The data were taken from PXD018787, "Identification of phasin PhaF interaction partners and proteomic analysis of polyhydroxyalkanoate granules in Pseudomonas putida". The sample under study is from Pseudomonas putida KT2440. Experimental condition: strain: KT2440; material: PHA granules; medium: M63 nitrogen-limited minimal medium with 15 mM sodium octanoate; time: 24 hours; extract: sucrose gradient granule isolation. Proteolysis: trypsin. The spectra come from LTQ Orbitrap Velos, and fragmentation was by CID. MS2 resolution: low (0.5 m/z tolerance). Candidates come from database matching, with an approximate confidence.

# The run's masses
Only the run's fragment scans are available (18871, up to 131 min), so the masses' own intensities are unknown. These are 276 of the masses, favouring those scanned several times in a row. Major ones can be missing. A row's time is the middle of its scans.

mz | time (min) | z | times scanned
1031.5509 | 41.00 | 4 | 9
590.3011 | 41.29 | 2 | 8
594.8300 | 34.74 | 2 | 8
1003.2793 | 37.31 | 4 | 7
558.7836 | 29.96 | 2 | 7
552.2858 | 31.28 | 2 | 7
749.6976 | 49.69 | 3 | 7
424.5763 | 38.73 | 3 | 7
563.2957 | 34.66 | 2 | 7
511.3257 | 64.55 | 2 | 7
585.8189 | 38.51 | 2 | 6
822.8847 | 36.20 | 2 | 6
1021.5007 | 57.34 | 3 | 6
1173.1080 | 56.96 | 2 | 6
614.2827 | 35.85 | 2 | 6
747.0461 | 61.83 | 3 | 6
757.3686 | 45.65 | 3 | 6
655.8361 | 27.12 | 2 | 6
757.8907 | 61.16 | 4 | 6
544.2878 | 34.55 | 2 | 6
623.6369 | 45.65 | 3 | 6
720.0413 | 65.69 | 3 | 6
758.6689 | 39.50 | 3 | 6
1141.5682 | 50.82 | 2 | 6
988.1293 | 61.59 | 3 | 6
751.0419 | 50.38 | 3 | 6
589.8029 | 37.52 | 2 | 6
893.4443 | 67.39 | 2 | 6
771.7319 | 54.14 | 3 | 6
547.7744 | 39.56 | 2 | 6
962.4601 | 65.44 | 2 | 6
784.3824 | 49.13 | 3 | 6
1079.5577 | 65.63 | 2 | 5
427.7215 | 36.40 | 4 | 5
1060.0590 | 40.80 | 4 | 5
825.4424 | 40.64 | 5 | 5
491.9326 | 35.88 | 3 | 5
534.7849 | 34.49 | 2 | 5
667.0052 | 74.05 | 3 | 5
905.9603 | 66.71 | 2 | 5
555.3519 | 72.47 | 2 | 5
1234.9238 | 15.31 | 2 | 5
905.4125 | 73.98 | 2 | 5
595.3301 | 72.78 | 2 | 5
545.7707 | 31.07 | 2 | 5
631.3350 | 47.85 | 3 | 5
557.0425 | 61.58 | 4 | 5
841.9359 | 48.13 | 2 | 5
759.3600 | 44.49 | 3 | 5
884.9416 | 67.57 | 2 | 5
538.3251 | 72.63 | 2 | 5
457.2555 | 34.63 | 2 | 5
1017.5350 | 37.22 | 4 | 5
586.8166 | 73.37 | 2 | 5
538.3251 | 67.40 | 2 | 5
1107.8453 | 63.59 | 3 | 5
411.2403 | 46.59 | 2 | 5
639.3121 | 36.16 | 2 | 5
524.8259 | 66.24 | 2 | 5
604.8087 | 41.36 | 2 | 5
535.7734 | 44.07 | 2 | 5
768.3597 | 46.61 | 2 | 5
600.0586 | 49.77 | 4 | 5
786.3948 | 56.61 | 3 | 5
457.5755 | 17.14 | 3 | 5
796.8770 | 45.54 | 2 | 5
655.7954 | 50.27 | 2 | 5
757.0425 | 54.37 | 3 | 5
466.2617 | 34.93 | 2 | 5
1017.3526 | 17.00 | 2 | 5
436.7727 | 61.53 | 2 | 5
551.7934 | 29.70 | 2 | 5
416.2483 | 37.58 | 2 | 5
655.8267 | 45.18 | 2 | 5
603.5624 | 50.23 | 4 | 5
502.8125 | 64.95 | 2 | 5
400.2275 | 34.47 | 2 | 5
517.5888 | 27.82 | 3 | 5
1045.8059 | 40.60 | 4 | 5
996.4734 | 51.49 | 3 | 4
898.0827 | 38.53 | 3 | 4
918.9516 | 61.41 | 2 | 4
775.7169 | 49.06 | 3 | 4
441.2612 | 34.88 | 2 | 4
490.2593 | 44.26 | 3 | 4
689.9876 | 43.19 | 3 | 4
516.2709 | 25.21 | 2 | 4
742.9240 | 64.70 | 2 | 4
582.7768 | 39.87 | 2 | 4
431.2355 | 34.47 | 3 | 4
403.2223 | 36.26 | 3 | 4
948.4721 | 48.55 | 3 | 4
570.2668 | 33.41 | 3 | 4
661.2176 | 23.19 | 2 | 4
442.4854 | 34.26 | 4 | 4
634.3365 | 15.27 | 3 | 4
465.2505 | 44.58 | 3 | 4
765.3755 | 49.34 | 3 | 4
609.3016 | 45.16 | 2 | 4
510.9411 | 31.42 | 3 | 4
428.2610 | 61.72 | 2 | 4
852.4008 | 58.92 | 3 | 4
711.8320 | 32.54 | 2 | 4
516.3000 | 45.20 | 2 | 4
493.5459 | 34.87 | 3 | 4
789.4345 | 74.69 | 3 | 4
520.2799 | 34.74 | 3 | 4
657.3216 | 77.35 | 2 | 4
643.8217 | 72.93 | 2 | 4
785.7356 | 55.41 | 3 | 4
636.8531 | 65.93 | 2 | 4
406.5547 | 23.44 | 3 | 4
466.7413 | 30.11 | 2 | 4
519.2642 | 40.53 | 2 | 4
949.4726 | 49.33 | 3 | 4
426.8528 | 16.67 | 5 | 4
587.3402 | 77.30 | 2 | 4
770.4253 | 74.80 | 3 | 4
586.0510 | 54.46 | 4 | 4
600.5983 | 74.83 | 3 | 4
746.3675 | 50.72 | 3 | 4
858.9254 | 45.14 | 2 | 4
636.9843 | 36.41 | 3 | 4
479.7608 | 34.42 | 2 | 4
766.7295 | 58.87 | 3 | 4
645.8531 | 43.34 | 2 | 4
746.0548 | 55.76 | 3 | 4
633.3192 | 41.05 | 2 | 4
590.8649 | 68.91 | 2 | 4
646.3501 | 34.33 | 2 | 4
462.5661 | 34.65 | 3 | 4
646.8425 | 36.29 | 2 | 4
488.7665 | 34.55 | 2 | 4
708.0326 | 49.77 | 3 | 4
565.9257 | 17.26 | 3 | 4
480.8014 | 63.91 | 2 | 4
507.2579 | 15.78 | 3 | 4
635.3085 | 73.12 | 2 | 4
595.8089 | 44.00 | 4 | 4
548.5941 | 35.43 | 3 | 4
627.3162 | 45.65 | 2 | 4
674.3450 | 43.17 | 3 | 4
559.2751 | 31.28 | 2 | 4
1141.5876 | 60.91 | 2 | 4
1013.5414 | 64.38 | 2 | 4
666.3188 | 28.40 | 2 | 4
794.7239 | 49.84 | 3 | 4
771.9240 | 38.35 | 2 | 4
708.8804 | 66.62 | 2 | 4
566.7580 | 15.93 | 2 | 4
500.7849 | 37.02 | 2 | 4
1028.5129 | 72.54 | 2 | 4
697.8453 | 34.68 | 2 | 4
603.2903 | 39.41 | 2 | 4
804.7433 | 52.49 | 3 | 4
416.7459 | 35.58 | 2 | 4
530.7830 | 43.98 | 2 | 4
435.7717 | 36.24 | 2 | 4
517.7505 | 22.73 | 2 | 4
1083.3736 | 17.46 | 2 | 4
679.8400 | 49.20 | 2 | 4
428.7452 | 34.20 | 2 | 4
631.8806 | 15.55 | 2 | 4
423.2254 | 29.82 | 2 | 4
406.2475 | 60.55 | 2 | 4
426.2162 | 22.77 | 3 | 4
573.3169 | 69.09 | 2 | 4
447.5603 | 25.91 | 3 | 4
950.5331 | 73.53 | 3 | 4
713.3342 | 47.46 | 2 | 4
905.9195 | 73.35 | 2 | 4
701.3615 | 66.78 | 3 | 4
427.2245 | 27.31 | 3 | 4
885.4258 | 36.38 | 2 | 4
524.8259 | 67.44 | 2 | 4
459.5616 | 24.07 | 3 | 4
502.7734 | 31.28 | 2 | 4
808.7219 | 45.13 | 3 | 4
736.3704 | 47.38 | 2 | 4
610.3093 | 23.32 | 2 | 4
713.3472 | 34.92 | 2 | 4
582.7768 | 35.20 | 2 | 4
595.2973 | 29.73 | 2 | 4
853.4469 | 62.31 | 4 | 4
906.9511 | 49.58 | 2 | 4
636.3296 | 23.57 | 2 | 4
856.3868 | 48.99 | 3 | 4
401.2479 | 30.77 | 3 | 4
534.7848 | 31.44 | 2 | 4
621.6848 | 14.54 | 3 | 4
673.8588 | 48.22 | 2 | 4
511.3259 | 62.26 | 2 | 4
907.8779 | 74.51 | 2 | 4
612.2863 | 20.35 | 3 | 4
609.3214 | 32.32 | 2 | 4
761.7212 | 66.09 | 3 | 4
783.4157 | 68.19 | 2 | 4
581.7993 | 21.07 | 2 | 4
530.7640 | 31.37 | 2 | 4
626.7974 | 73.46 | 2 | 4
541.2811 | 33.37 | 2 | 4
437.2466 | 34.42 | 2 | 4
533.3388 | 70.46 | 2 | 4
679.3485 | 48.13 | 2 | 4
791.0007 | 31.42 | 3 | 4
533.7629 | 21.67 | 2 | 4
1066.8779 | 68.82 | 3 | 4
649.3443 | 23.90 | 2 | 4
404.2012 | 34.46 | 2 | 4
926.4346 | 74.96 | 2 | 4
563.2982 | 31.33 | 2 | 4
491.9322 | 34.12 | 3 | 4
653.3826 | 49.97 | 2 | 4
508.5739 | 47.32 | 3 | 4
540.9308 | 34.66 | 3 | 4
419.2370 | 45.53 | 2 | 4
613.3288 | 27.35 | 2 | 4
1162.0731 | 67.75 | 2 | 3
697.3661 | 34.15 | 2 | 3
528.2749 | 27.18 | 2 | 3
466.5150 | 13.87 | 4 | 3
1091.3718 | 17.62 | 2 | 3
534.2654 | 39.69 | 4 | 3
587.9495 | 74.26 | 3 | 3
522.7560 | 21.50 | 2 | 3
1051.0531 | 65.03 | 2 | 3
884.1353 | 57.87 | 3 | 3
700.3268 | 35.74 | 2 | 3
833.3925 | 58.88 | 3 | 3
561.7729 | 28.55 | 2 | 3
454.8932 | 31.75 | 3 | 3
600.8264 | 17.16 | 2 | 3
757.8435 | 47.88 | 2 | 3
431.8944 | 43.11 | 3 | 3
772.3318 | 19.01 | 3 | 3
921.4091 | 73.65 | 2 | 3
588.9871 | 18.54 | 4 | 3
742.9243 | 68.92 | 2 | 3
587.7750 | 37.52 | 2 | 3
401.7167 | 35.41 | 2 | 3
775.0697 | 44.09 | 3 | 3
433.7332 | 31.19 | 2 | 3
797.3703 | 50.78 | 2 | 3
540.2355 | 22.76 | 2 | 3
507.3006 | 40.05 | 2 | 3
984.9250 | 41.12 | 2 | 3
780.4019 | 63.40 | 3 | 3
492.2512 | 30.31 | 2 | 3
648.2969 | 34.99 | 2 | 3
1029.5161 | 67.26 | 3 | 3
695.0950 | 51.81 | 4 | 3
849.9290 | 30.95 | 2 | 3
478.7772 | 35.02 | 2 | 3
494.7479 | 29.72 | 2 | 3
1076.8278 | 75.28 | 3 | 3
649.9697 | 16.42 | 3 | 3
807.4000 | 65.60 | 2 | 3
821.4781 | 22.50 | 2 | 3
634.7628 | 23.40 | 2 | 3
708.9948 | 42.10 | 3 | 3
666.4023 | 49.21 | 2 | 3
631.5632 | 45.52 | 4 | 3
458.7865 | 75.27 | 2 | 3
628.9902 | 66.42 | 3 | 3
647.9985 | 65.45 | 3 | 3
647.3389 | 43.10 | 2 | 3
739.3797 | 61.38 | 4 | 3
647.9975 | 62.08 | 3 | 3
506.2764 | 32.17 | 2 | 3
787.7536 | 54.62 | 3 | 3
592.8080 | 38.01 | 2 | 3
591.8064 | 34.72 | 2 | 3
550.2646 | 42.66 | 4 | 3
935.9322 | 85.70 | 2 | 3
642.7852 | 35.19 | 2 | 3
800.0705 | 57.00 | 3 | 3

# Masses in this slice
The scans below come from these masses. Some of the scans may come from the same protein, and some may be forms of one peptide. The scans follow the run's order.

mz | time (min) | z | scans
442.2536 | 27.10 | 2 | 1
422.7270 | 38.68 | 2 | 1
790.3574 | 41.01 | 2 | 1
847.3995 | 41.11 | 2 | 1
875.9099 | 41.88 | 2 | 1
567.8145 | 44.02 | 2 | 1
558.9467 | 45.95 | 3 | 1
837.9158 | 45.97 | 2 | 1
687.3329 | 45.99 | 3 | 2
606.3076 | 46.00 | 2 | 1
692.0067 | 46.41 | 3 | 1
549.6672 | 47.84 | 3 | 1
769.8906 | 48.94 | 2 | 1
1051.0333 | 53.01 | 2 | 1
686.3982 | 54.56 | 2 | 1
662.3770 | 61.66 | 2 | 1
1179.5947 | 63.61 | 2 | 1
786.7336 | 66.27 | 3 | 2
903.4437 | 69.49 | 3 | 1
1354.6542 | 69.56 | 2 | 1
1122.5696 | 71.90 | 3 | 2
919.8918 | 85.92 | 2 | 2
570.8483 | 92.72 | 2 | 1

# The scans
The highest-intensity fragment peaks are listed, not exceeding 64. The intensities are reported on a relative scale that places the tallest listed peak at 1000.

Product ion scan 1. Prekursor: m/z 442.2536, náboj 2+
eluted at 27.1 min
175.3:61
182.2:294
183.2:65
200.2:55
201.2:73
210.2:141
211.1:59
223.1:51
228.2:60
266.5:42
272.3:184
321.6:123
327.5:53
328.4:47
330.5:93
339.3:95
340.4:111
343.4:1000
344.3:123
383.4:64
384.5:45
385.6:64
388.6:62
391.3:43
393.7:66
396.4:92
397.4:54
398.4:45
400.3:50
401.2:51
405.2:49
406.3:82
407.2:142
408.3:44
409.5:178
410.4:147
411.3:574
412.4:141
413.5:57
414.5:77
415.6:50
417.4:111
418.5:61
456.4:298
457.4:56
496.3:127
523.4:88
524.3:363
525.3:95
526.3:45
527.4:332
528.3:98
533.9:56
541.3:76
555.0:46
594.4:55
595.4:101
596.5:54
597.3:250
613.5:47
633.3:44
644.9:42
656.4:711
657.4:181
Possible sequences:
- QVEAIAPR (99%)
Source protein: 3-oxoacyl-(Acyl-carrier-protein) reductase (PP_0581, Q88QB3)
Marked peaks: 175.3 = y1 | 272.3 = y2 | 343.4 = y3 | 456.4 = y4 | 527.4 = y5 | 656.4 = y6 | 228.2 = b2 | 541.3 = b5 | 210.2 = b2-H2O | 523.4 = b5-H2O | 524.3 = b5-NH3 | 594.4 = b6-H2O | 595.4 = b6-NH3 | 200.2 = a2 | 400.3 = a4 | 457.4 = y4 isotope | 525.3 = b5-NH3 isotope | 528.3 = y5 isotope | 657.4 = y6 isotope

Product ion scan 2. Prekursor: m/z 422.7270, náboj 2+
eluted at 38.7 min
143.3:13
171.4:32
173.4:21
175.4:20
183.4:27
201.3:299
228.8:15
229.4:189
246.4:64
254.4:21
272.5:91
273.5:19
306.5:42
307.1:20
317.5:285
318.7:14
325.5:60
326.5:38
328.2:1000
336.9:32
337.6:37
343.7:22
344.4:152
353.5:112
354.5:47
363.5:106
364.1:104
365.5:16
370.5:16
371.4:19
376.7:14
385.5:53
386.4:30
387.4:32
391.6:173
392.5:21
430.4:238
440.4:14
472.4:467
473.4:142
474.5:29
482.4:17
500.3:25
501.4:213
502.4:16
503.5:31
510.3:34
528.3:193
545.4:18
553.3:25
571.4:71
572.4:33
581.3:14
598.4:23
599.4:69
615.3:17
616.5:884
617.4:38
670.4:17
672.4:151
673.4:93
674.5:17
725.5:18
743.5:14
Possible sequences:
- DLDALAAR (98%)
Source protein: 3-oxoacyl-(Acyl-carrier-protein) reductase (PP_0581, Q88QB3)
Marked peaks: 246.4 = y2 | 317.5 = y3 | 430.4 = y4 | 501.4 = y5 | 616.5 = y6 | 229.4 = b2 | 344.4 = b3 | 528.3 = b5 | 510.3 = b5-H2O | 201.3 = a2 | 387.4 = a4 | 502.4 = y5 isotope | 617.4 = y6 isotope

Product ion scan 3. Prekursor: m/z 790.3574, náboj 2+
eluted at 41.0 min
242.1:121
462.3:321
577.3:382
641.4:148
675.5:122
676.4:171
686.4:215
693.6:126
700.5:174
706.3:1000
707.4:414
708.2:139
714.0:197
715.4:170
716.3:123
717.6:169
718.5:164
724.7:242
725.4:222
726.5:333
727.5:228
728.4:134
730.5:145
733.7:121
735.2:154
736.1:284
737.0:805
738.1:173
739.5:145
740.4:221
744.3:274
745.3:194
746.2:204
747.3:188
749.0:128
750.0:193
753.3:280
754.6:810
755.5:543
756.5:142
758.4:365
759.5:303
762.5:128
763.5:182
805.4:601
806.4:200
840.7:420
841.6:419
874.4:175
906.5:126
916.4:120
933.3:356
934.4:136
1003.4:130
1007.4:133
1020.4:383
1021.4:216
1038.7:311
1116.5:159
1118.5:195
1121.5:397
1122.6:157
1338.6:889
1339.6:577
Possible sequences:
- LQGC[Carbamidomethyl]TSQVEDWTR (99%)
Source protein: 3-oxoacyl-(Acyl-carrier-protein) reductase (PP_0581, Q88QB3)
Marked peaks: 462.3 = y3 | 577.3 = y4 | 706.3 = y5 | 805.4 = y6 | 933.3 = y7 | 1020.4 = y8 | 1121.5 = y9 | 641.4 = y10++ | 1338.6 = y11 | 242.1 = b2 | 874.4 = b8 | 1003.4 = b9 | 1118.5 = b10 | 916.4 = y7-NH3 | 707.4 = y5 isotope | 806.4 = y6 isotope | 934.4 = y7 isotope | 1021.4 = y8 isotope | 1122.6 = y9 isotope | 1339.6 = y11 isotope

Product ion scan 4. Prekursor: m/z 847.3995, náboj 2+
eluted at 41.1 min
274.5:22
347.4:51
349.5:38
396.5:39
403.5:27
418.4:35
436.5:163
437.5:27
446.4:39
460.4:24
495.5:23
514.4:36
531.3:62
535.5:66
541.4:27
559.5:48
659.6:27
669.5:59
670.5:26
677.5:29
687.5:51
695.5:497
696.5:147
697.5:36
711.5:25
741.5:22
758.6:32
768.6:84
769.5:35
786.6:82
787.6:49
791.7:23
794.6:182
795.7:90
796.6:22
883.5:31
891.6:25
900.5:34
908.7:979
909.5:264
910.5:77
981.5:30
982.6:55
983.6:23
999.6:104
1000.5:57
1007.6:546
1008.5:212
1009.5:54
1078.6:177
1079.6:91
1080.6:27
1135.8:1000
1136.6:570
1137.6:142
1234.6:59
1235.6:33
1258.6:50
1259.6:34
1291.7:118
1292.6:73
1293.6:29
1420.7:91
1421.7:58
Possible sequences:
- LC[Carbamidomethyl]EGVGAVNVC[Carbamidomethyl]VSSSR (99%)
Marked peaks: 349.5 = y3 | 436.5 = y4 | 535.5 = y5 | 695.5 = y6 | 794.6 = y7 | 908.7 = y8 | 1007.6 = y9 | 1078.6 = y10 | 1135.8 = y11 | 1291.7 = y13 | 1420.7 = y14 | 274.5 = b2 | 403.5 = b3 | 460.4 = b4 | 559.5 = b5 | 687.5 = b7 | 786.6 = b8 | 900.5 = b9 | 999.6 = b10 | 1258.6 = b12 | 418.4 = y4-H2O | 677.5 = y6-H2O | 891.6 = y8-NH3 | 541.4 = b5-H2O | 669.5 = b7-H2O | 768.6 = b8-H2O | 883.5 = b9-NH3 | 981.5 = b10-H2O | 982.6 = b10-NH3 | 659.6 = a7 | 758.6 = a8 | 437.5 = y4 isotope | 670.5 = b7-H2O isotope | 696.5 = y6 isotope | 769.5 = b8-H2O isotope | 787.6 = b8 isotope | 795.7 = y7 isotope | 909.5 = y8 isotope | 983.6 = b10-NH3 isotope | 1000.5 = b10 isotope | 1008.5 = y9 isotope | 1079.6 = y10 isotope | 1136.6 = y11 isotope | 1259.6 = b12 isotope | 1292.6 = y13 isotope | 1421.7 = y14 isotope

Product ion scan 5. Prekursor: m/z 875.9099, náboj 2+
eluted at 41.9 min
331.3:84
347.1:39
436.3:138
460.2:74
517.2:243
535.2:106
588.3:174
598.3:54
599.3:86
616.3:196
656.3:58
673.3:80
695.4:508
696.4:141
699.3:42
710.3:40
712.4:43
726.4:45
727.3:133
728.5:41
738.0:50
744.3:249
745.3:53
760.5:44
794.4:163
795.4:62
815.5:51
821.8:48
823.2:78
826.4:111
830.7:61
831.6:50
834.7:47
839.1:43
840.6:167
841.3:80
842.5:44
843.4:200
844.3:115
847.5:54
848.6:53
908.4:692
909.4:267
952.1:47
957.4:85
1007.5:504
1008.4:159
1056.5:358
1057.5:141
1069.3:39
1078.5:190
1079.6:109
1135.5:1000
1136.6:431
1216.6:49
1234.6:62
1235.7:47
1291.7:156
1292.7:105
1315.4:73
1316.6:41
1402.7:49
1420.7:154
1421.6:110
Compared with scan 4, the neutral mass is about 57.02 Da heavier. Shared peaks include that scan's y6, y7, y8, y9, y10, y11, y13 and y14. Moved by the same mass: scan 4's b3 to 460.2, b4 to 517.2, b5 to 616.3, b7 to 744.3, b8 to 843.4.
Possible sequences:
- [Carbamidomethyl]-LC[Carbamidomethyl]EGVGAVNVC[Carbamidomethyl]VSSSR (75%)
- LC[Carbamidomethyl]E[Carbamidomethyl]GVGAVNVC[Carbamidomethyl]VSSSR (5%)
- something unlisted (20%)
The site of the modification is ambiguous.
Marked peaks, assuming the first: 436.3 = y4 | 535.2 = y5 | 695.4 = y6 | 794.4 = y7 | 908.4 = y8 | 1007.5 = y9 | 1078.5 = y10 | 1135.5 = y11 | 1234.6 = y12 | 1291.7 = y13 | 1420.7 = y14 | 460.2 = b3 | 517.2 = b4 | 616.3 = b5 | 673.3 = b6 | 744.3 = b7 | 843.4 = b8 | 957.4 = b9 | 1056.5 = b10 | 1216.6 = b11 | 598.3 = b5-H2O | 599.3 = b5-NH3 | 656.3 = b6-NH3 | 726.4 = b7-H2O | 727.3 = b7-NH3 | 588.3 = a5 | 331.3 = b2 or y3-H2O | 696.4 = y6 isotope | 728.5 = b7-NH3 isotope | 745.3 = b7 isotope | 795.4 = y7 isotope | 844.3 = b8 isotope | 909.4 = y8 isotope | 1008.4 = y9 isotope | 1057.5 = b10 isotope | 1079.6 = y10 isotope | 1136.6 = y11 isotope | 1235.7 = y12 isotope | 1292.7 = y13 isotope | 1421.6 = y14 isotope

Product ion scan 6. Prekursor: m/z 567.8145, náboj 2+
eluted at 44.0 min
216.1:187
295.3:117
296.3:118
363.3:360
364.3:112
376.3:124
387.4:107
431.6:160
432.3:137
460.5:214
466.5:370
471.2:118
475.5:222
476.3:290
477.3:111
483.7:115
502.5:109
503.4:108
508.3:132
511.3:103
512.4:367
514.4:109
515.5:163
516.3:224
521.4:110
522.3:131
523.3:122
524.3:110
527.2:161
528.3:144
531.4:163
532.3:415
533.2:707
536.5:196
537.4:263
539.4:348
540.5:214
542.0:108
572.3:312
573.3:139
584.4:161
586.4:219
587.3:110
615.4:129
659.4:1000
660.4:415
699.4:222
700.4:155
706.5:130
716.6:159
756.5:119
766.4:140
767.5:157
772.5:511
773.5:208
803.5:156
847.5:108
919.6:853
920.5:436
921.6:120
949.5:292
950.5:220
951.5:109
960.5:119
Possible sequences:
- [Carbamidomethyl]-SAFISGQVLR (50%)
- something unlisted (50%)
Source protein: 3-oxoacyl-(Acyl-carrier-protein) reductase (PP_0581, Q88QB3), if the peptide is right
Marked peaks: 387.4 = y3 | 515.5 = y4 | 572.3 = y5 | 659.4 = y6 | 772.5 = y7 | 919.6 = y8 | 460.5 = y8++ | 216.1 = b2 | 363.3 = b3 | 476.3 = b4 | 847.5 = b8 | 960.5 = b9 | 364.3 = b3 isotope | 477.3 = b4 isotope | 573.3 = y5 isotope | 660.4 = y6 isotope | 773.5 = y7 isotope | 920.5 = y8 isotope

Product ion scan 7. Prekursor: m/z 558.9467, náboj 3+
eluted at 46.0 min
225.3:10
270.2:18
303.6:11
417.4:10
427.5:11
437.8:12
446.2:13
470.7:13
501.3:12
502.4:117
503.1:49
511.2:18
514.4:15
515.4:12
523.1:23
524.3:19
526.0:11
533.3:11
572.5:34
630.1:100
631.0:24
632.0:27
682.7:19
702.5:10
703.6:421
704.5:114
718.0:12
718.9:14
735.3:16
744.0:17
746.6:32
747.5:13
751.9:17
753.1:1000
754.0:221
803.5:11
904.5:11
Possible sequences:
- AVVFDASHLSDSDALK (99%)
Source protein: 3-oxoacyl-(Acyl-carrier-protein) reductase (PP_0581, Q88QB3)
Marked peaks: 572.5 = y11++ | 630.1 = y12++ | 703.6 = y13++ | 753.1 = y14++ | 502.4 = y14+++

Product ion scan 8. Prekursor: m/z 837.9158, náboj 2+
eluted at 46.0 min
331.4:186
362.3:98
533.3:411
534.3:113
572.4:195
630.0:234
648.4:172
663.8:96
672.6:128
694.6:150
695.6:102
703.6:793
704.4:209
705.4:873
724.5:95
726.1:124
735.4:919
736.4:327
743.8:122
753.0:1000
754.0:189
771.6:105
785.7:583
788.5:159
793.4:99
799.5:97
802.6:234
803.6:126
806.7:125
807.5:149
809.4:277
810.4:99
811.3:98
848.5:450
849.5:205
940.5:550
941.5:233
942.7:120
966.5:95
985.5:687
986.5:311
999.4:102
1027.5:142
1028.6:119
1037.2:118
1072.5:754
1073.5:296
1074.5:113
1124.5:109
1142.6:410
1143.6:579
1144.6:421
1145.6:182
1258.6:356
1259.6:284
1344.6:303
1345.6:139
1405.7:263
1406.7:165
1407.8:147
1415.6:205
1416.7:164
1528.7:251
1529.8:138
The same neutral mass as scan 7, at another charge and at about the same time. Shared peaks include that scan's y12++, y13++ and y14++.
Possible sequences:
- AVVFDASHLSDSDALK (99%)
Source protein: 3-oxoacyl-(Acyl-carrier-protein) reductase (PP_0581, Q88QB3)
Marked peaks: 331.4 = y3 | 533.3 = y5 | 648.4 = y6 | 735.4 = y7 | 848.5 = y8 | 985.5 = y9 | 1072.5 = y10 | 1143.6 = y11 | 1258.6 = y12 | 630.0 = y12++ | 1405.7 = y13 | 703.6 = y13++ | 753.0 = y14++ | 802.6 = y15++ | 940.5 = b9 | 1027.5 = b10 | 1142.6 = b11 | 1344.6 = b13 | 1415.6 = b14 | 1528.7 = b15 | 809.4 = b8-H2O | 1124.5 = b11-H2O | 799.5 = a8 | 534.3 = y5 isotope | 736.4 = y7 isotope | 810.4 = b8-H2O isotope | 849.5 = y8 isotope | 941.5 = b9 isotope | 986.5 = y9 isotope | 1073.5 = y10 isotope | 1144.6 = y11 isotope | 1259.6 = y12 isotope | 1345.6 = b13 isotope | 1406.7 = y13 isotope | 1416.7 = b14 isotope | 1529.8 = b15 isotope

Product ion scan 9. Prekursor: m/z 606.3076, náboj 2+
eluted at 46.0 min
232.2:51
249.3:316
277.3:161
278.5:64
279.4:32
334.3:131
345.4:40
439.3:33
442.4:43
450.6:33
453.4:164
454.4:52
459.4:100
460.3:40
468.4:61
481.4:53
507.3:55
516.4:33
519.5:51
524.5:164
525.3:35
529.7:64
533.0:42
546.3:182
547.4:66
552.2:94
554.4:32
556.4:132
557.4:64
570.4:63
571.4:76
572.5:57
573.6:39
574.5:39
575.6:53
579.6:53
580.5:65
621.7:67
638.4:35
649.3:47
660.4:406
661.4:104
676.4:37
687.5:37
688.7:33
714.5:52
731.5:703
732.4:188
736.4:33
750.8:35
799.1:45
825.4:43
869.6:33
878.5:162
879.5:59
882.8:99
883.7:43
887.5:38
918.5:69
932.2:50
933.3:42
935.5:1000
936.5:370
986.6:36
Possible sequences:
- YLGFANSNLGR (99%)
Source protein: 3-oxoacyl-(Acyl-carrier-protein) reductase (PP_0581, Q88QB3)
Marked peaks: 232.2 = y2 | 345.4 = y3 | 459.4 = y4 | 546.3 = y5 | 660.4 = y6 | 731.5 = y7 | 878.5 = y8 | 935.5 = y9 | 277.3 = b2 | 334.3 = b3 | 481.4 = b4 | 442.4 = y4-NH3 | 714.5 = y7-NH3 | 918.5 = y9-NH3 | 649.3 = b6-NH3 | 736.4 = b7-NH3 | 249.3 = a2 | 453.4 = a4 | 638.4 = a6 | 460.3 = y4 isotope | 547.4 = y5 isotope | 661.4 = y6 isotope | 732.4 = y7 isotope | 879.5 = y8 isotope | 936.5 = y9 isotope

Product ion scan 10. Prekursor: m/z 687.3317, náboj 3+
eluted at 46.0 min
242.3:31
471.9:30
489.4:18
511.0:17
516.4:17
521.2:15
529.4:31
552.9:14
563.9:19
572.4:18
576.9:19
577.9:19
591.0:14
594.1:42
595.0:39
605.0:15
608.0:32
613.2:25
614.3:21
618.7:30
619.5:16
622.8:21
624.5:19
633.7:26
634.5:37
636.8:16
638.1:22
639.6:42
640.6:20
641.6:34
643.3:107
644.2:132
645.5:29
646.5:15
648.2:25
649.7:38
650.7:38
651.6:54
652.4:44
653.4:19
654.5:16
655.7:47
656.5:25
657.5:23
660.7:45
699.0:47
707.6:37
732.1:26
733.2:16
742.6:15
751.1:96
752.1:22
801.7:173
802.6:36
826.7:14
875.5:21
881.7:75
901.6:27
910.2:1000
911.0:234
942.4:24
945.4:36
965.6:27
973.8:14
Possible sequences:
- LQGC[Carbamidomethyl]TSQVEDWTRPLGGR (99%)
Source protein: 3-oxoacyl-(Acyl-carrier-protein) reductase (PP_0581, Q88QB3)
Marked peaks: 942.4 = y8 | 529.4 = y9++ | 643.3 = y11++ | 707.6 = y12++ | 751.1 = y13++ | 801.7 = y14++ | 910.2 = y16++ | 242.3 = b2

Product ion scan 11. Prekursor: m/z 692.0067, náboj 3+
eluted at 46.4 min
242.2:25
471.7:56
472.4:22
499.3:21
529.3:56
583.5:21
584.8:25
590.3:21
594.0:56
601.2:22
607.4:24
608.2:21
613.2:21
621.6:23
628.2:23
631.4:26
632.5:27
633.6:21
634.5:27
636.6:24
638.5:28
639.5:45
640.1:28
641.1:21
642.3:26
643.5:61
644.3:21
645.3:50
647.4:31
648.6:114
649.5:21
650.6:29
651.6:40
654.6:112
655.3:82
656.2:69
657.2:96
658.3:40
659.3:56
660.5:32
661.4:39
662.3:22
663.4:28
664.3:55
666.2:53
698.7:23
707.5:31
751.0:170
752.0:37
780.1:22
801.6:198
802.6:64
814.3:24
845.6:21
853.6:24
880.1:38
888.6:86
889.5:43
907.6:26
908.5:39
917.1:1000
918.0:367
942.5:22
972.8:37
Possible sequences:
- LQAC[Carbamidomethyl]TSQVEDWTRPLGGR (99%)
Source protein: a variant or close relative of 3-oxoacyl-(Acyl-carrier-protein) reductase (PP_0581, Q88QB3)
Marked peaks: 499.3 = y5 | 655.3 = y6 | 942.5 = y8 | 751.0 = y13++ | 801.6 = y14++ | 917.1 = y16++ | 654.6 = y17+++ | 242.2 = b2 | 661.4 = b6 | 888.6 = b8 | 648.6 = y17-H2O+++ | 662.3 = b6 isotope | 889.5 = b8 isotope

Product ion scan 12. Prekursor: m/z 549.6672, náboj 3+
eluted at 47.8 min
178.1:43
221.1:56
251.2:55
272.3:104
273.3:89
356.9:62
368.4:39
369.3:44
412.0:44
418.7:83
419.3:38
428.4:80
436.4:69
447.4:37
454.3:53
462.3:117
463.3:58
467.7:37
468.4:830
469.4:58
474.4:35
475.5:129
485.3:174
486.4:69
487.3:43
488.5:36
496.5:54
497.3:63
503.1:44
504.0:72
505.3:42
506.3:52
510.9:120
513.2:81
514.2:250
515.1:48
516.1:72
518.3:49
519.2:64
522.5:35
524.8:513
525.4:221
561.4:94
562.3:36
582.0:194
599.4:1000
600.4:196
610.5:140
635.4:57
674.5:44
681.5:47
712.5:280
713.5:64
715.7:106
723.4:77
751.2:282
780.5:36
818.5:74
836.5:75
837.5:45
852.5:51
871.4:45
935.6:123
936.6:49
Possible sequences:
- LRPVEGALVLGGGPLAK (99%)
Source protein: 3-oxoacyl-(Acyl-carrier-protein) reductase (PP_0581, Q88QB3)
Marked peaks: 428.4 = y4 | 485.3 = y5 | 599.4 = y7 | 712.5 = y8 | 356.9 = y8++ | 723.4 = b7 | 836.5 = b8 | 418.7 = b8++ | 935.6 = b9 | 468.4 = b9++ | 524.8 = b10++ | 582.0 = b12++ | 610.5 = b13++ | 715.7 = b15++ | 751.2 = b16++ | 635.4 = b6-NH3 | 818.5 = b8-H2O | 486.4 = y5 isotope | 600.4 = y7 isotope | 713.5 = y8 isotope | 837.5 = b8 isotope | 936.6 = b9 isotope

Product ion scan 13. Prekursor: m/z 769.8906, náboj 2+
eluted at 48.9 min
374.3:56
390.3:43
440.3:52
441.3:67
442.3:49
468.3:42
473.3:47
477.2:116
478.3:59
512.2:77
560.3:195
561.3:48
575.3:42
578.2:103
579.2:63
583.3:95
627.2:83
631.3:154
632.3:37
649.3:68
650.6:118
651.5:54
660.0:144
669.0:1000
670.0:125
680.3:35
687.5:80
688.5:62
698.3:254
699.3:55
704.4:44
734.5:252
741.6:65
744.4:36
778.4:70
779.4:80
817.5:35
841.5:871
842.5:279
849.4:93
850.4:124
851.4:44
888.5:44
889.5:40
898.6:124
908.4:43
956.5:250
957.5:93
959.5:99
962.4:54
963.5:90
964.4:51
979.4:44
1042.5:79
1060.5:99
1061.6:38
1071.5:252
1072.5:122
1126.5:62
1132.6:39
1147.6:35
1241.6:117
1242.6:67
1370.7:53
Possible sequences:
- APEGLDDPLASVAQR (99%)
Source protein: 3-oxoacyl-(Acyl-carrier-protein) reductase (PP_0581, Q88QB3)
Marked peaks: 374.3 = y3 | 473.3 = y4 | 560.3 = y5 | 631.3 = y6 | 744.4 = y7 | 841.5 = y8 | 956.5 = y9 | 1071.5 = y10 | 1241.6 = y12 | 1370.7 = y13 | 734.5 = y14++ | 468.3 = b5 | 583.3 = b6 | 698.3 = b7 | 908.4 = b9 | 979.4 = b10 | 680.3 = b7-H2O | 1147.6 = b12-H2O | 440.3 = a5 | 561.3 = y5 isotope | 632.3 = y6 isotope | 699.3 = b7 isotope | 842.5 = y8 isotope | 957.5 = y9 isotope | 1072.5 = y10 isotope | 1242.6 = y12 isotope

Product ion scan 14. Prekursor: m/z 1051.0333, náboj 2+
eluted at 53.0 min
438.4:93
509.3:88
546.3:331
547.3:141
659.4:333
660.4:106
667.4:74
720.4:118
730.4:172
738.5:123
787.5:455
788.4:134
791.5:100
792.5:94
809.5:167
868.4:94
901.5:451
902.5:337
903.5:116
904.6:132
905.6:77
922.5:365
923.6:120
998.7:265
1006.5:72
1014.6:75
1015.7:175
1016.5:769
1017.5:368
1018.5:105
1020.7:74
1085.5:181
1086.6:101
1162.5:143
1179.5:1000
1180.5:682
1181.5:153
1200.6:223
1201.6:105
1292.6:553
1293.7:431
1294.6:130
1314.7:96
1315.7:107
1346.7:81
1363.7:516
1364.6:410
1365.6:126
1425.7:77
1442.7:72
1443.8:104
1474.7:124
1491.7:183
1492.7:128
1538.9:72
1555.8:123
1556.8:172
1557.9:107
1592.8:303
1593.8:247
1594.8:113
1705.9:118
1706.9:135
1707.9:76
Possible sequences:
- APQVLTQALYDNGALGENAR (99%)
Source protein: 3-oxoacyl-(Acyl-carrier-protein) reductase (PP_0581, Q88QB3)
Marked peaks: 546.3 = y5 | 659.4 = y6 | 730.4 = y7 | 787.5 = y8 | 901.5 = y9 | 1016.5 = y10 | 1179.5 = y11 | 1292.6 = y12 | 1363.7 = y13 | 1491.7 = y14 | 1592.8 = y15 | 1705.9 = y16 | 1015.7 = y19++ | 509.3 = b5 | 738.5 = b7 | 809.5 = b8 | 922.5 = b9 | 1085.5 = b10 | 1200.6 = b11 | 1314.7 = b12 | 1442.7 = b14 | 1555.8 = b15 | 1162.5 = y11-NH3 | 1346.7 = y13-NH3 | 1474.7 = y14-NH3 | 1006.5 = y19-H2O++ | 720.4 = b7-H2O | 791.5 = b8-H2O | 904.6 = b9-H2O | 1425.7 = b14-NH3 | 1538.9 = b15-NH3 | 547.3 = y5 isotope | 660.4 = y6 isotope | 788.4 = y8 isotope | 923.6 = b9 isotope | 1017.5 = y10 isotope | 1086.6 = b10 isotope | 1180.5 = y11 isotope | 1201.6 = b11 isotope | 1293.7 = y12 isotope | 1364.6 = y13 isotope | 1492.7 = y14 isotope | 1593.8 = y15 isotope | 1706.9 = y16 isotope

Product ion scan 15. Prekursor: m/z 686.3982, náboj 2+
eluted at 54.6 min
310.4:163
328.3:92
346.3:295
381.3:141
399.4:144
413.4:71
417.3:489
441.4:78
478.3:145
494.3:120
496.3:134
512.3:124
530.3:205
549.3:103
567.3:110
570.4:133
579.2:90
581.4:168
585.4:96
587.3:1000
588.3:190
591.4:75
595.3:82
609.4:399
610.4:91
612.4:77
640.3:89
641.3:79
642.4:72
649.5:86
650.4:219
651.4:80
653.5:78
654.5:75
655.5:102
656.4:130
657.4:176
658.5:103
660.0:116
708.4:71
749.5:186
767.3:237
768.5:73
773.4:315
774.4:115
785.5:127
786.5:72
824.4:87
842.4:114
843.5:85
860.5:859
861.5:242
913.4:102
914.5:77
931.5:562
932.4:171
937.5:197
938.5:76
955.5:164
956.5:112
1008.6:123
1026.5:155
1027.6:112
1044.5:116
Possible sequences:
- ITLLASVSGIAGNR (99%)
Source protein: 3-oxoacyl-(Acyl-carrier-protein) reductase (PP_0581, Q88QB3)
Marked peaks: 346.3 = y3 | 417.3 = y4 | 530.3 = y5 | 587.3 = y6 | 773.4 = y8 | 860.5 = y9 | 931.5 = y10 | 1044.5 = y11 | 328.3 = b3 | 441.4 = b4 | 512.3 = b5 | 785.5 = b8 | 656.4 = y7-H2O | 657.4 = y7-NH3 | 913.4 = y10-H2O | 494.3 = b5-H2O | 581.4 = b6-H2O | 1008.6 = b11-H2O | 413.4 = a4 | 842.4 = b9 or y9-H2O | 1026.5 = b11 or y11-H2O | 588.3 = y6 isotope | 774.4 = y8 isotope | 786.5 = b8 isotope | 861.5 = y9 isotope | 932.4 = y10 isotope

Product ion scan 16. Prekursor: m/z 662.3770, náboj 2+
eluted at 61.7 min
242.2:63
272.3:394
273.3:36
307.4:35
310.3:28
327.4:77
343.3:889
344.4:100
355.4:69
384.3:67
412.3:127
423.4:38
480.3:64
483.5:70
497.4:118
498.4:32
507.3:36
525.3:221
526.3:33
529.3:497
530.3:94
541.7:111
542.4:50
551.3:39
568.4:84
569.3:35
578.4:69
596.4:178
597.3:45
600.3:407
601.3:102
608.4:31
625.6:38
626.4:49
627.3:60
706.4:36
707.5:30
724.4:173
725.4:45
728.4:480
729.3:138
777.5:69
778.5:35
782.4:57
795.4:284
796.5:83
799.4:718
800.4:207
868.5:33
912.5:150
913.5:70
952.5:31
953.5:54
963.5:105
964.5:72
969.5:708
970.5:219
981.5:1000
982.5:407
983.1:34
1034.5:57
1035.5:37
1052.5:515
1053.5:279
Possible sequences:
- AGLIGLAQAWAPR (99%)
Source protein: 3-oxoacyl-(Acyl-carrier-protein) reductase (PP_0581, Q88QB3)
Marked peaks: 272.3 = y2 | 343.3 = y3 | 529.3 = y4 | 600.3 = y5 | 728.4 = y6 | 799.4 = y7 | 912.5 = y8 | 969.5 = y9 | 541.7 = y10++ | 242.2 = b3 | 355.4 = b4 | 412.3 = b5 | 525.3 = b6 | 596.4 = b7 | 724.4 = b8 | 795.4 = b9 | 981.5 = b10 | 1052.5 = b11 | 782.4 = y7-NH3 | 952.5 = y9-NH3 | 507.3 = b6-H2O | 578.4 = b7-H2O | 706.4 = b8-H2O | 777.5 = b9-H2O | 963.5 = b10-H2O | 1034.5 = b11-H2O | 384.3 = a5 | 497.4 = a6 | 568.4 = a7 | 953.5 = a10 | 526.3 = b6 isotope | 530.3 = y4 isotope | 597.3 = b7 isotope | 601.3 = y5 isotope | 725.4 = b8 isotope | 729.3 = y6 isotope | 796.5 = b9 isotope | 800.4 = y7 isotope | 913.5 = y8 isotope | 970.5 = y9 isotope | 982.5 = b10 isotope | 1053.5 = b11 isotope

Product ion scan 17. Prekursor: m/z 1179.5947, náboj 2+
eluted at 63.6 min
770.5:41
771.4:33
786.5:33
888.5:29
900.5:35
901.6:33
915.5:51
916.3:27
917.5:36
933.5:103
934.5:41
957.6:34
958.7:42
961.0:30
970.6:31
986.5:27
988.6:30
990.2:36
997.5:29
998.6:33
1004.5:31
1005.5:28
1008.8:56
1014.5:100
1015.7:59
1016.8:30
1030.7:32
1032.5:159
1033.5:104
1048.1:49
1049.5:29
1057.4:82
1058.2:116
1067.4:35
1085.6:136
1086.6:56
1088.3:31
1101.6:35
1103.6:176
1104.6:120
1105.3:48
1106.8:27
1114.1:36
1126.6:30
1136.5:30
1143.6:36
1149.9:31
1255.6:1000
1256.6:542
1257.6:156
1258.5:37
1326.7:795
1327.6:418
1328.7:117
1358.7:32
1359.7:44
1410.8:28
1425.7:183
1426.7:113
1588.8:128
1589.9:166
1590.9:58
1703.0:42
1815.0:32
Possible sequences:
- N[Deamidated]GATAQLLYVAPGAEDQLEGALR (80%)
- NGATAQ[Deamidated]LLYVAPGAEDQLEGALR (5%)
The site of the modification is ambiguous.
Source protein: 3-oxoacyl-(Acyl-carrier-protein) reductase (PP_0581, Q88QB3)
Marked peaks, assuming the first: 786.5 = y7 | 1101.6 = y10 | 1255.6 = y12 | 1326.7 = y13 | 1425.7 = y14 | 1588.8 = y15 | 1815.0 = y17 | 1058.2 = y20++ | 770.5 = b8 | 933.5 = b9 | 1032.5 = b10 | 1103.6 = b11 | 1328.7 = b14 | 915.5 = b9-H2O | 1014.5 = b10-H2O | 1085.6 = b11-H2O | 1004.5 = a10 | 916.3 = b9-H2O isotope | 934.5 = b9 isotope | 1033.5 = b10 isotope | 1104.6 = b11 isotope | 1256.6 = y12 isotope | 1327.6 = y13 isotope | 1426.7 = y14 isotope

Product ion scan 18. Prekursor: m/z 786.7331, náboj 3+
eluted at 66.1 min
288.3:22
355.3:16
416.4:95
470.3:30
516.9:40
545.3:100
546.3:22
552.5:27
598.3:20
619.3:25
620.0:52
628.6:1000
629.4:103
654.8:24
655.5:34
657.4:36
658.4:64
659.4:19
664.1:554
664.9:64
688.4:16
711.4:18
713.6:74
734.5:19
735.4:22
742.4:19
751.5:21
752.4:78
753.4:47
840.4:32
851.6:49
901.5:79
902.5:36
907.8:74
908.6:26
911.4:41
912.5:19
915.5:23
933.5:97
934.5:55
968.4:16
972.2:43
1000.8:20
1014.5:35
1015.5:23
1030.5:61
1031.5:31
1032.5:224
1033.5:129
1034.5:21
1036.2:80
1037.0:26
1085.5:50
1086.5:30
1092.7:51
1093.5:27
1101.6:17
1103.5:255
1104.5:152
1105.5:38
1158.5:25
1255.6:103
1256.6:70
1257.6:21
Possible sequences:
- N[Deamidated]GATAQLLYVAPGAEDQLEGALR (95%)
Source protein: 3-oxoacyl-(Acyl-carrier-protein) reductase (PP_0581, Q88QB3)
Marked peaks: 288.3 = y2 | 416.4 = y4 | 545.3 = y5 | 658.4 = y6 | 901.5 = y8 | 1030.5 = y9 | 1101.6 = y10 | 1158.5 = y11 | 1255.6 = y12 | 628.6 = y12++ | 664.1 = y13++ | 713.6 = y14++ | 657.4 = b7 | 933.5 = b9 | 1032.5 = b10 | 1103.5 = b11 | 1036.2 = b21++ | 1092.7 = b22++ | 752.4 = b8-H2O | 915.5 = b9-H2O | 1014.5 = b10-H2O | 546.3 = y5 isotope | 659.4 = y6 isotope | 902.5 = y8 isotope | 934.5 = b9 isotope | 1031.5 = y9 isotope | 1033.5 = b10 isotope | 1104.5 = b11 isotope | 1256.6 = y12 isotope

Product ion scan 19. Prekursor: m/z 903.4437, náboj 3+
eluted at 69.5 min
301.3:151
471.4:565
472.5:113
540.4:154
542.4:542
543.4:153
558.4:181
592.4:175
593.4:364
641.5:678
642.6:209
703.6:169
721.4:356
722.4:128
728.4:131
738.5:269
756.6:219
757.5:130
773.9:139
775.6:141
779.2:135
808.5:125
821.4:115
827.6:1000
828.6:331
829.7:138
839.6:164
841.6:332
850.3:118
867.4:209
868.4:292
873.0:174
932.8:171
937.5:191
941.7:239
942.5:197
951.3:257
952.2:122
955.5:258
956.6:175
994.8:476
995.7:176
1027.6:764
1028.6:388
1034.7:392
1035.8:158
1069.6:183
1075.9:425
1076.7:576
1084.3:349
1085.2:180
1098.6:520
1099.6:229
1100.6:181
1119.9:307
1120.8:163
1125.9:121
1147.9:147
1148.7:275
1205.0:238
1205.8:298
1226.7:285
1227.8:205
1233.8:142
Possible sequences:
- LTDEVYSFNADNLQAEAWVAGLGPK (99%)
Source protein: 3-oxoacyl-(Acyl-carrier-protein) reductase (PP_0581, Q88QB3)
Marked peaks: 301.3 = y3 | 471.4 = y5 | 542.4 = y6 | 641.5 = y7 | 827.6 = y8 | 1027.6 = y10 | 1098.6 = y11 | 1226.7 = y12 | 951.3 = y18++ | 994.8 = y19++ | 1075.9 = y20++ | 1125.9 = y21++ | 558.4 = b5 | 721.4 = b6 | 808.5 = b7 | 955.5 = b8 | 1069.6 = b9 | 841.6 = b15++ | 941.7 = b17++ | 1034.7 = b18++ | 1084.3 = b19++ | 1119.9 = b20++ | 1205.0 = b22++ | 540.4 = b5-H2O | 937.5 = b8-H2O | 472.5 = y5 isotope | 543.4 = y6 isotope | 642.6 = y7 isotope | 722.4 = b6 isotope | 828.6 = y8 isotope | 956.6 = b8 isotope | 1028.6 = y10 isotope | 1099.6 = y11 isotope | 1227.8 = y12 isotope

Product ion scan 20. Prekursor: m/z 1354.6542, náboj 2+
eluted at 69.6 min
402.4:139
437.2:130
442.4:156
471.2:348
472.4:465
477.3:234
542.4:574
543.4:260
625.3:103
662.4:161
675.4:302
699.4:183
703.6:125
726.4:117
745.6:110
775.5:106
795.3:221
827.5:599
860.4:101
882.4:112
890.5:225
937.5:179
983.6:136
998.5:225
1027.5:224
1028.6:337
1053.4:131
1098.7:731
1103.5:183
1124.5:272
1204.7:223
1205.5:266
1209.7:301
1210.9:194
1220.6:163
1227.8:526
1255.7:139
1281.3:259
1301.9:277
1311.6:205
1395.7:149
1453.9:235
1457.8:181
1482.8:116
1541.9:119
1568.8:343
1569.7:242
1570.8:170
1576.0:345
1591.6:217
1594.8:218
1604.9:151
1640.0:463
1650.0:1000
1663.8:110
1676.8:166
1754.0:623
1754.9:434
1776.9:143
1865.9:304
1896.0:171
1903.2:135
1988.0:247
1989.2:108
The same neutral mass as scan 19, in a different charge state and at about the same time. Recurring here: that scan's y5, y6, y8, y10 and y11.
Possible sequences:
- LTDEVYSFNADNLQAEAWVAGLGPK (90%)
Source protein: 3-oxoacyl-(Acyl-carrier-protein) reductase (PP_0581, Q88QB3)
Marked peaks: 471.2 = y5 | 542.4 = y6 | 827.5 = y8 | 1027.5 = y10 | 1098.7 = y11 | 1453.9 = y14 | 1568.8 = y15 | 1640.0 = y16 | 1754.0 = y17 | 1988.0 = y19 | 1255.7 = b11 | 1482.8 = b13 | 1209.7 = y12-NH3 | 937.5 = b8-H2O | 1663.8 = b15-H2O | 543.4 = y6 isotope | 1210.9 = y12-NH3 isotope | 1569.7 = y15 isotope | 1754.9 = y17 isotope

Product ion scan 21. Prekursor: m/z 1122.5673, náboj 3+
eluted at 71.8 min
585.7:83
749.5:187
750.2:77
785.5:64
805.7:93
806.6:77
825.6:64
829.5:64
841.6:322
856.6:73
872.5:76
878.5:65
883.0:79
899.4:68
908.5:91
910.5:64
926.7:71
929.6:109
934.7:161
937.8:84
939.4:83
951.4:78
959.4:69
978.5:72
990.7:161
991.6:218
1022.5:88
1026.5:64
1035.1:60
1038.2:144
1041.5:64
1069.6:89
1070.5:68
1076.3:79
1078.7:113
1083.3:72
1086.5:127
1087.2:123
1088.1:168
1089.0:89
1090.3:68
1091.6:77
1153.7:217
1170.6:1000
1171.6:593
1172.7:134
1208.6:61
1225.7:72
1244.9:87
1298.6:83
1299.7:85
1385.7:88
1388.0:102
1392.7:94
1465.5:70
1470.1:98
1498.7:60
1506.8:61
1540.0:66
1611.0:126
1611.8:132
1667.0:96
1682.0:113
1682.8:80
Possible sequences:
- LSSLGQGGSPQDVAEAIAWLSQPGSGSVNGQVLR (90%)
Source protein: 3-oxoacyl-(Acyl-carrier-protein) reductase (PP_0581, Q88QB3)
Marked peaks: 785.5 = y7 | 872.5 = y8 | 929.6 = y9 | 1170.6 = y12 | 1298.6 = y13 | 1385.7 = y14 | 1498.7 = y15 | 750.2 = y15++ | 878.5 = y17++ | 1611.0 = b17 | 1682.0 = b18 | 841.6 = b18++ | 934.7 = b19++ | 1153.7 = y12-NH3 | 1667.0 = y16-H2O | 1208.6 = b13-H2O | 856.6 = a10 | 1171.6 = y12 isotope | 1299.7 = y13 isotope | 1611.8 = b17 isotope

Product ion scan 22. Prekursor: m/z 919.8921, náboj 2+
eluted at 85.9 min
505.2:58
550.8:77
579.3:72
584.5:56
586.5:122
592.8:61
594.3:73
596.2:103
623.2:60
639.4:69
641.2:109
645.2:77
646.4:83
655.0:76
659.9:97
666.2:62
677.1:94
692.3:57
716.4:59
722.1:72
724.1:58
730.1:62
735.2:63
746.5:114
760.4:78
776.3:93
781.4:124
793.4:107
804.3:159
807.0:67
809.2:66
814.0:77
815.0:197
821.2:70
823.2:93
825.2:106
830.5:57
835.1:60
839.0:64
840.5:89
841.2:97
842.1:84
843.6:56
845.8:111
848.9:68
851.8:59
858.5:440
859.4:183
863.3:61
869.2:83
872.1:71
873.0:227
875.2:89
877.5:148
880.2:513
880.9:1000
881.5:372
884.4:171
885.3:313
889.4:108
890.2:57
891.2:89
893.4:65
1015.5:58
Possible sequences: unknown

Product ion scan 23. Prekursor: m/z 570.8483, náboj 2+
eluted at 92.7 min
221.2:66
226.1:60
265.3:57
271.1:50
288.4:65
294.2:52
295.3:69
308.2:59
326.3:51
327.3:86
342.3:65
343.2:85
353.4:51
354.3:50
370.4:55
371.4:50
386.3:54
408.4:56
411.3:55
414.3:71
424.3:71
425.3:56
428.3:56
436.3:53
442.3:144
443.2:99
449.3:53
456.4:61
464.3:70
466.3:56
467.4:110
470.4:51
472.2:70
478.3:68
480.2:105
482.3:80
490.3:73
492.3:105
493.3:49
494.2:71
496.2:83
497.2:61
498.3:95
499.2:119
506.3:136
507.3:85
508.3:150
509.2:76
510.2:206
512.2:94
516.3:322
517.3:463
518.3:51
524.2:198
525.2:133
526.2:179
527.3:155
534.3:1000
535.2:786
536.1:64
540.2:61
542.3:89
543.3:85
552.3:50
Possible sequences: no confident match

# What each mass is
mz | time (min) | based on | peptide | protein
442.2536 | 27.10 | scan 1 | QVEAIAPR | 3-oxoacyl-(Acyl-carrier-protein) reductase (Q88QB3)
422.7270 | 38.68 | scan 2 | DLDALAAR | 3-oxoacyl-(Acyl-carrier-protein) reductase (Q88QB3)
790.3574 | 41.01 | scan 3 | LQGC[Carbamidomethyl]TSQVEDWTR | 3-oxoacyl-(Acyl-carrier-protein) reductase (Q88QB3)
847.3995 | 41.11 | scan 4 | LC[Carbamidomethyl]EGVGAVNVC[Carbamidomethyl]VSSSR | -
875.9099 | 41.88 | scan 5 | [Carbamidomethyl]-LC[Carbamidomethyl]EGVGAVNVC[Carbamidomethyl]VSSSR (uncertain) | -
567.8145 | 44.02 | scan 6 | [Carbamidomethyl]-SAFISGQVLR (only a guess) | 3-oxoacyl-(Acyl-carrier-protein) reductase (Q88QB3), if the peptide is right
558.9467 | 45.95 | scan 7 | AVVFDASHLSDSDALK | 3-oxoacyl-(Acyl-carrier-protein) reductase (Q88QB3)
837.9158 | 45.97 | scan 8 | AVVFDASHLSDSDALK | 3-oxoacyl-(Acyl-carrier-protein) reductase (Q88QB3)
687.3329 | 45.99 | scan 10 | LQGC[Carbamidomethyl]TSQVEDWTRPLGGR | 3-oxoacyl-(Acyl-carrier-protein) reductase (Q88QB3)
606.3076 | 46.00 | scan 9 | YLGFANSNLGR | 3-oxoacyl-(Acyl-carrier-protein) reductase (Q88QB3)
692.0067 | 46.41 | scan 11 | LQAC[Carbamidomethyl]TSQVEDWTRPLGGR | a variant or close relative of 3-oxoacyl-(Acyl-carrier-protein) reductase (Q88QB3)
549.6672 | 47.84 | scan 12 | LRPVEGALVLGGGPLAK | 3-oxoacyl-(Acyl-carrier-protein) reductase (Q88QB3)
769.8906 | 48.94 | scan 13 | APEGLDDPLASVAQR | 3-oxoacyl-(Acyl-carrier-protein) reductase (Q88QB3)
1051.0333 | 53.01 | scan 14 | APQVLTQALYDNGALGENAR | 3-oxoacyl-(Acyl-carrier-protein) reductase (Q88QB3)
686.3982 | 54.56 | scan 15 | ITLLASVSGIAGNR | 3-oxoacyl-(Acyl-carrier-protein) reductase (Q88QB3)
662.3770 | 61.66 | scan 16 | AGLIGLAQAWAPR | 3-oxoacyl-(Acyl-carrier-protein) reductase (Q88QB3)
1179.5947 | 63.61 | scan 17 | N[Deamidated]GATAQLLYVAPGAEDQLEGALR (site uncertain) | 3-oxoacyl-(Acyl-carrier-protein) reductase (Q88QB3)
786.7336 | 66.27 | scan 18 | N[Deamidated]GATAQLLYVAPGAEDQLEGALR | 3-oxoacyl-(Acyl-carrier-protein) reductase (Q88QB3)
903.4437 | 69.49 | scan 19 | LTDEVYSFNADNLQAEAWVAGLGPK | 3-oxoacyl-(Acyl-carrier-protein) reductase (Q88QB3)
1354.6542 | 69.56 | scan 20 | LTDEVYSFNADNLQAEAWVAGLGPK | 3-oxoacyl-(Acyl-carrier-protein) reductase (Q88QB3)
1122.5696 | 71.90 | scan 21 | LSSLGQGGSPQDVAEAIAWLSQPGSGSVNGQVLR | 3-oxoacyl-(Acyl-carrier-protein) reductase (Q88QB3)
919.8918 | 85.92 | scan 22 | no label | -
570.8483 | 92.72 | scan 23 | no label | -

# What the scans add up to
- Scans 1, 2, 3, 7, 8, 9, 10, 11, 12, 13, 14, 15, 16, 17, 18, 19, 20 and 21: 15 peptides of 3-oxoacyl-(Acyl-carrier-protein) reductase (PP_0581, Q88QB3) or of its close relatives. Scan 6 may belong here too.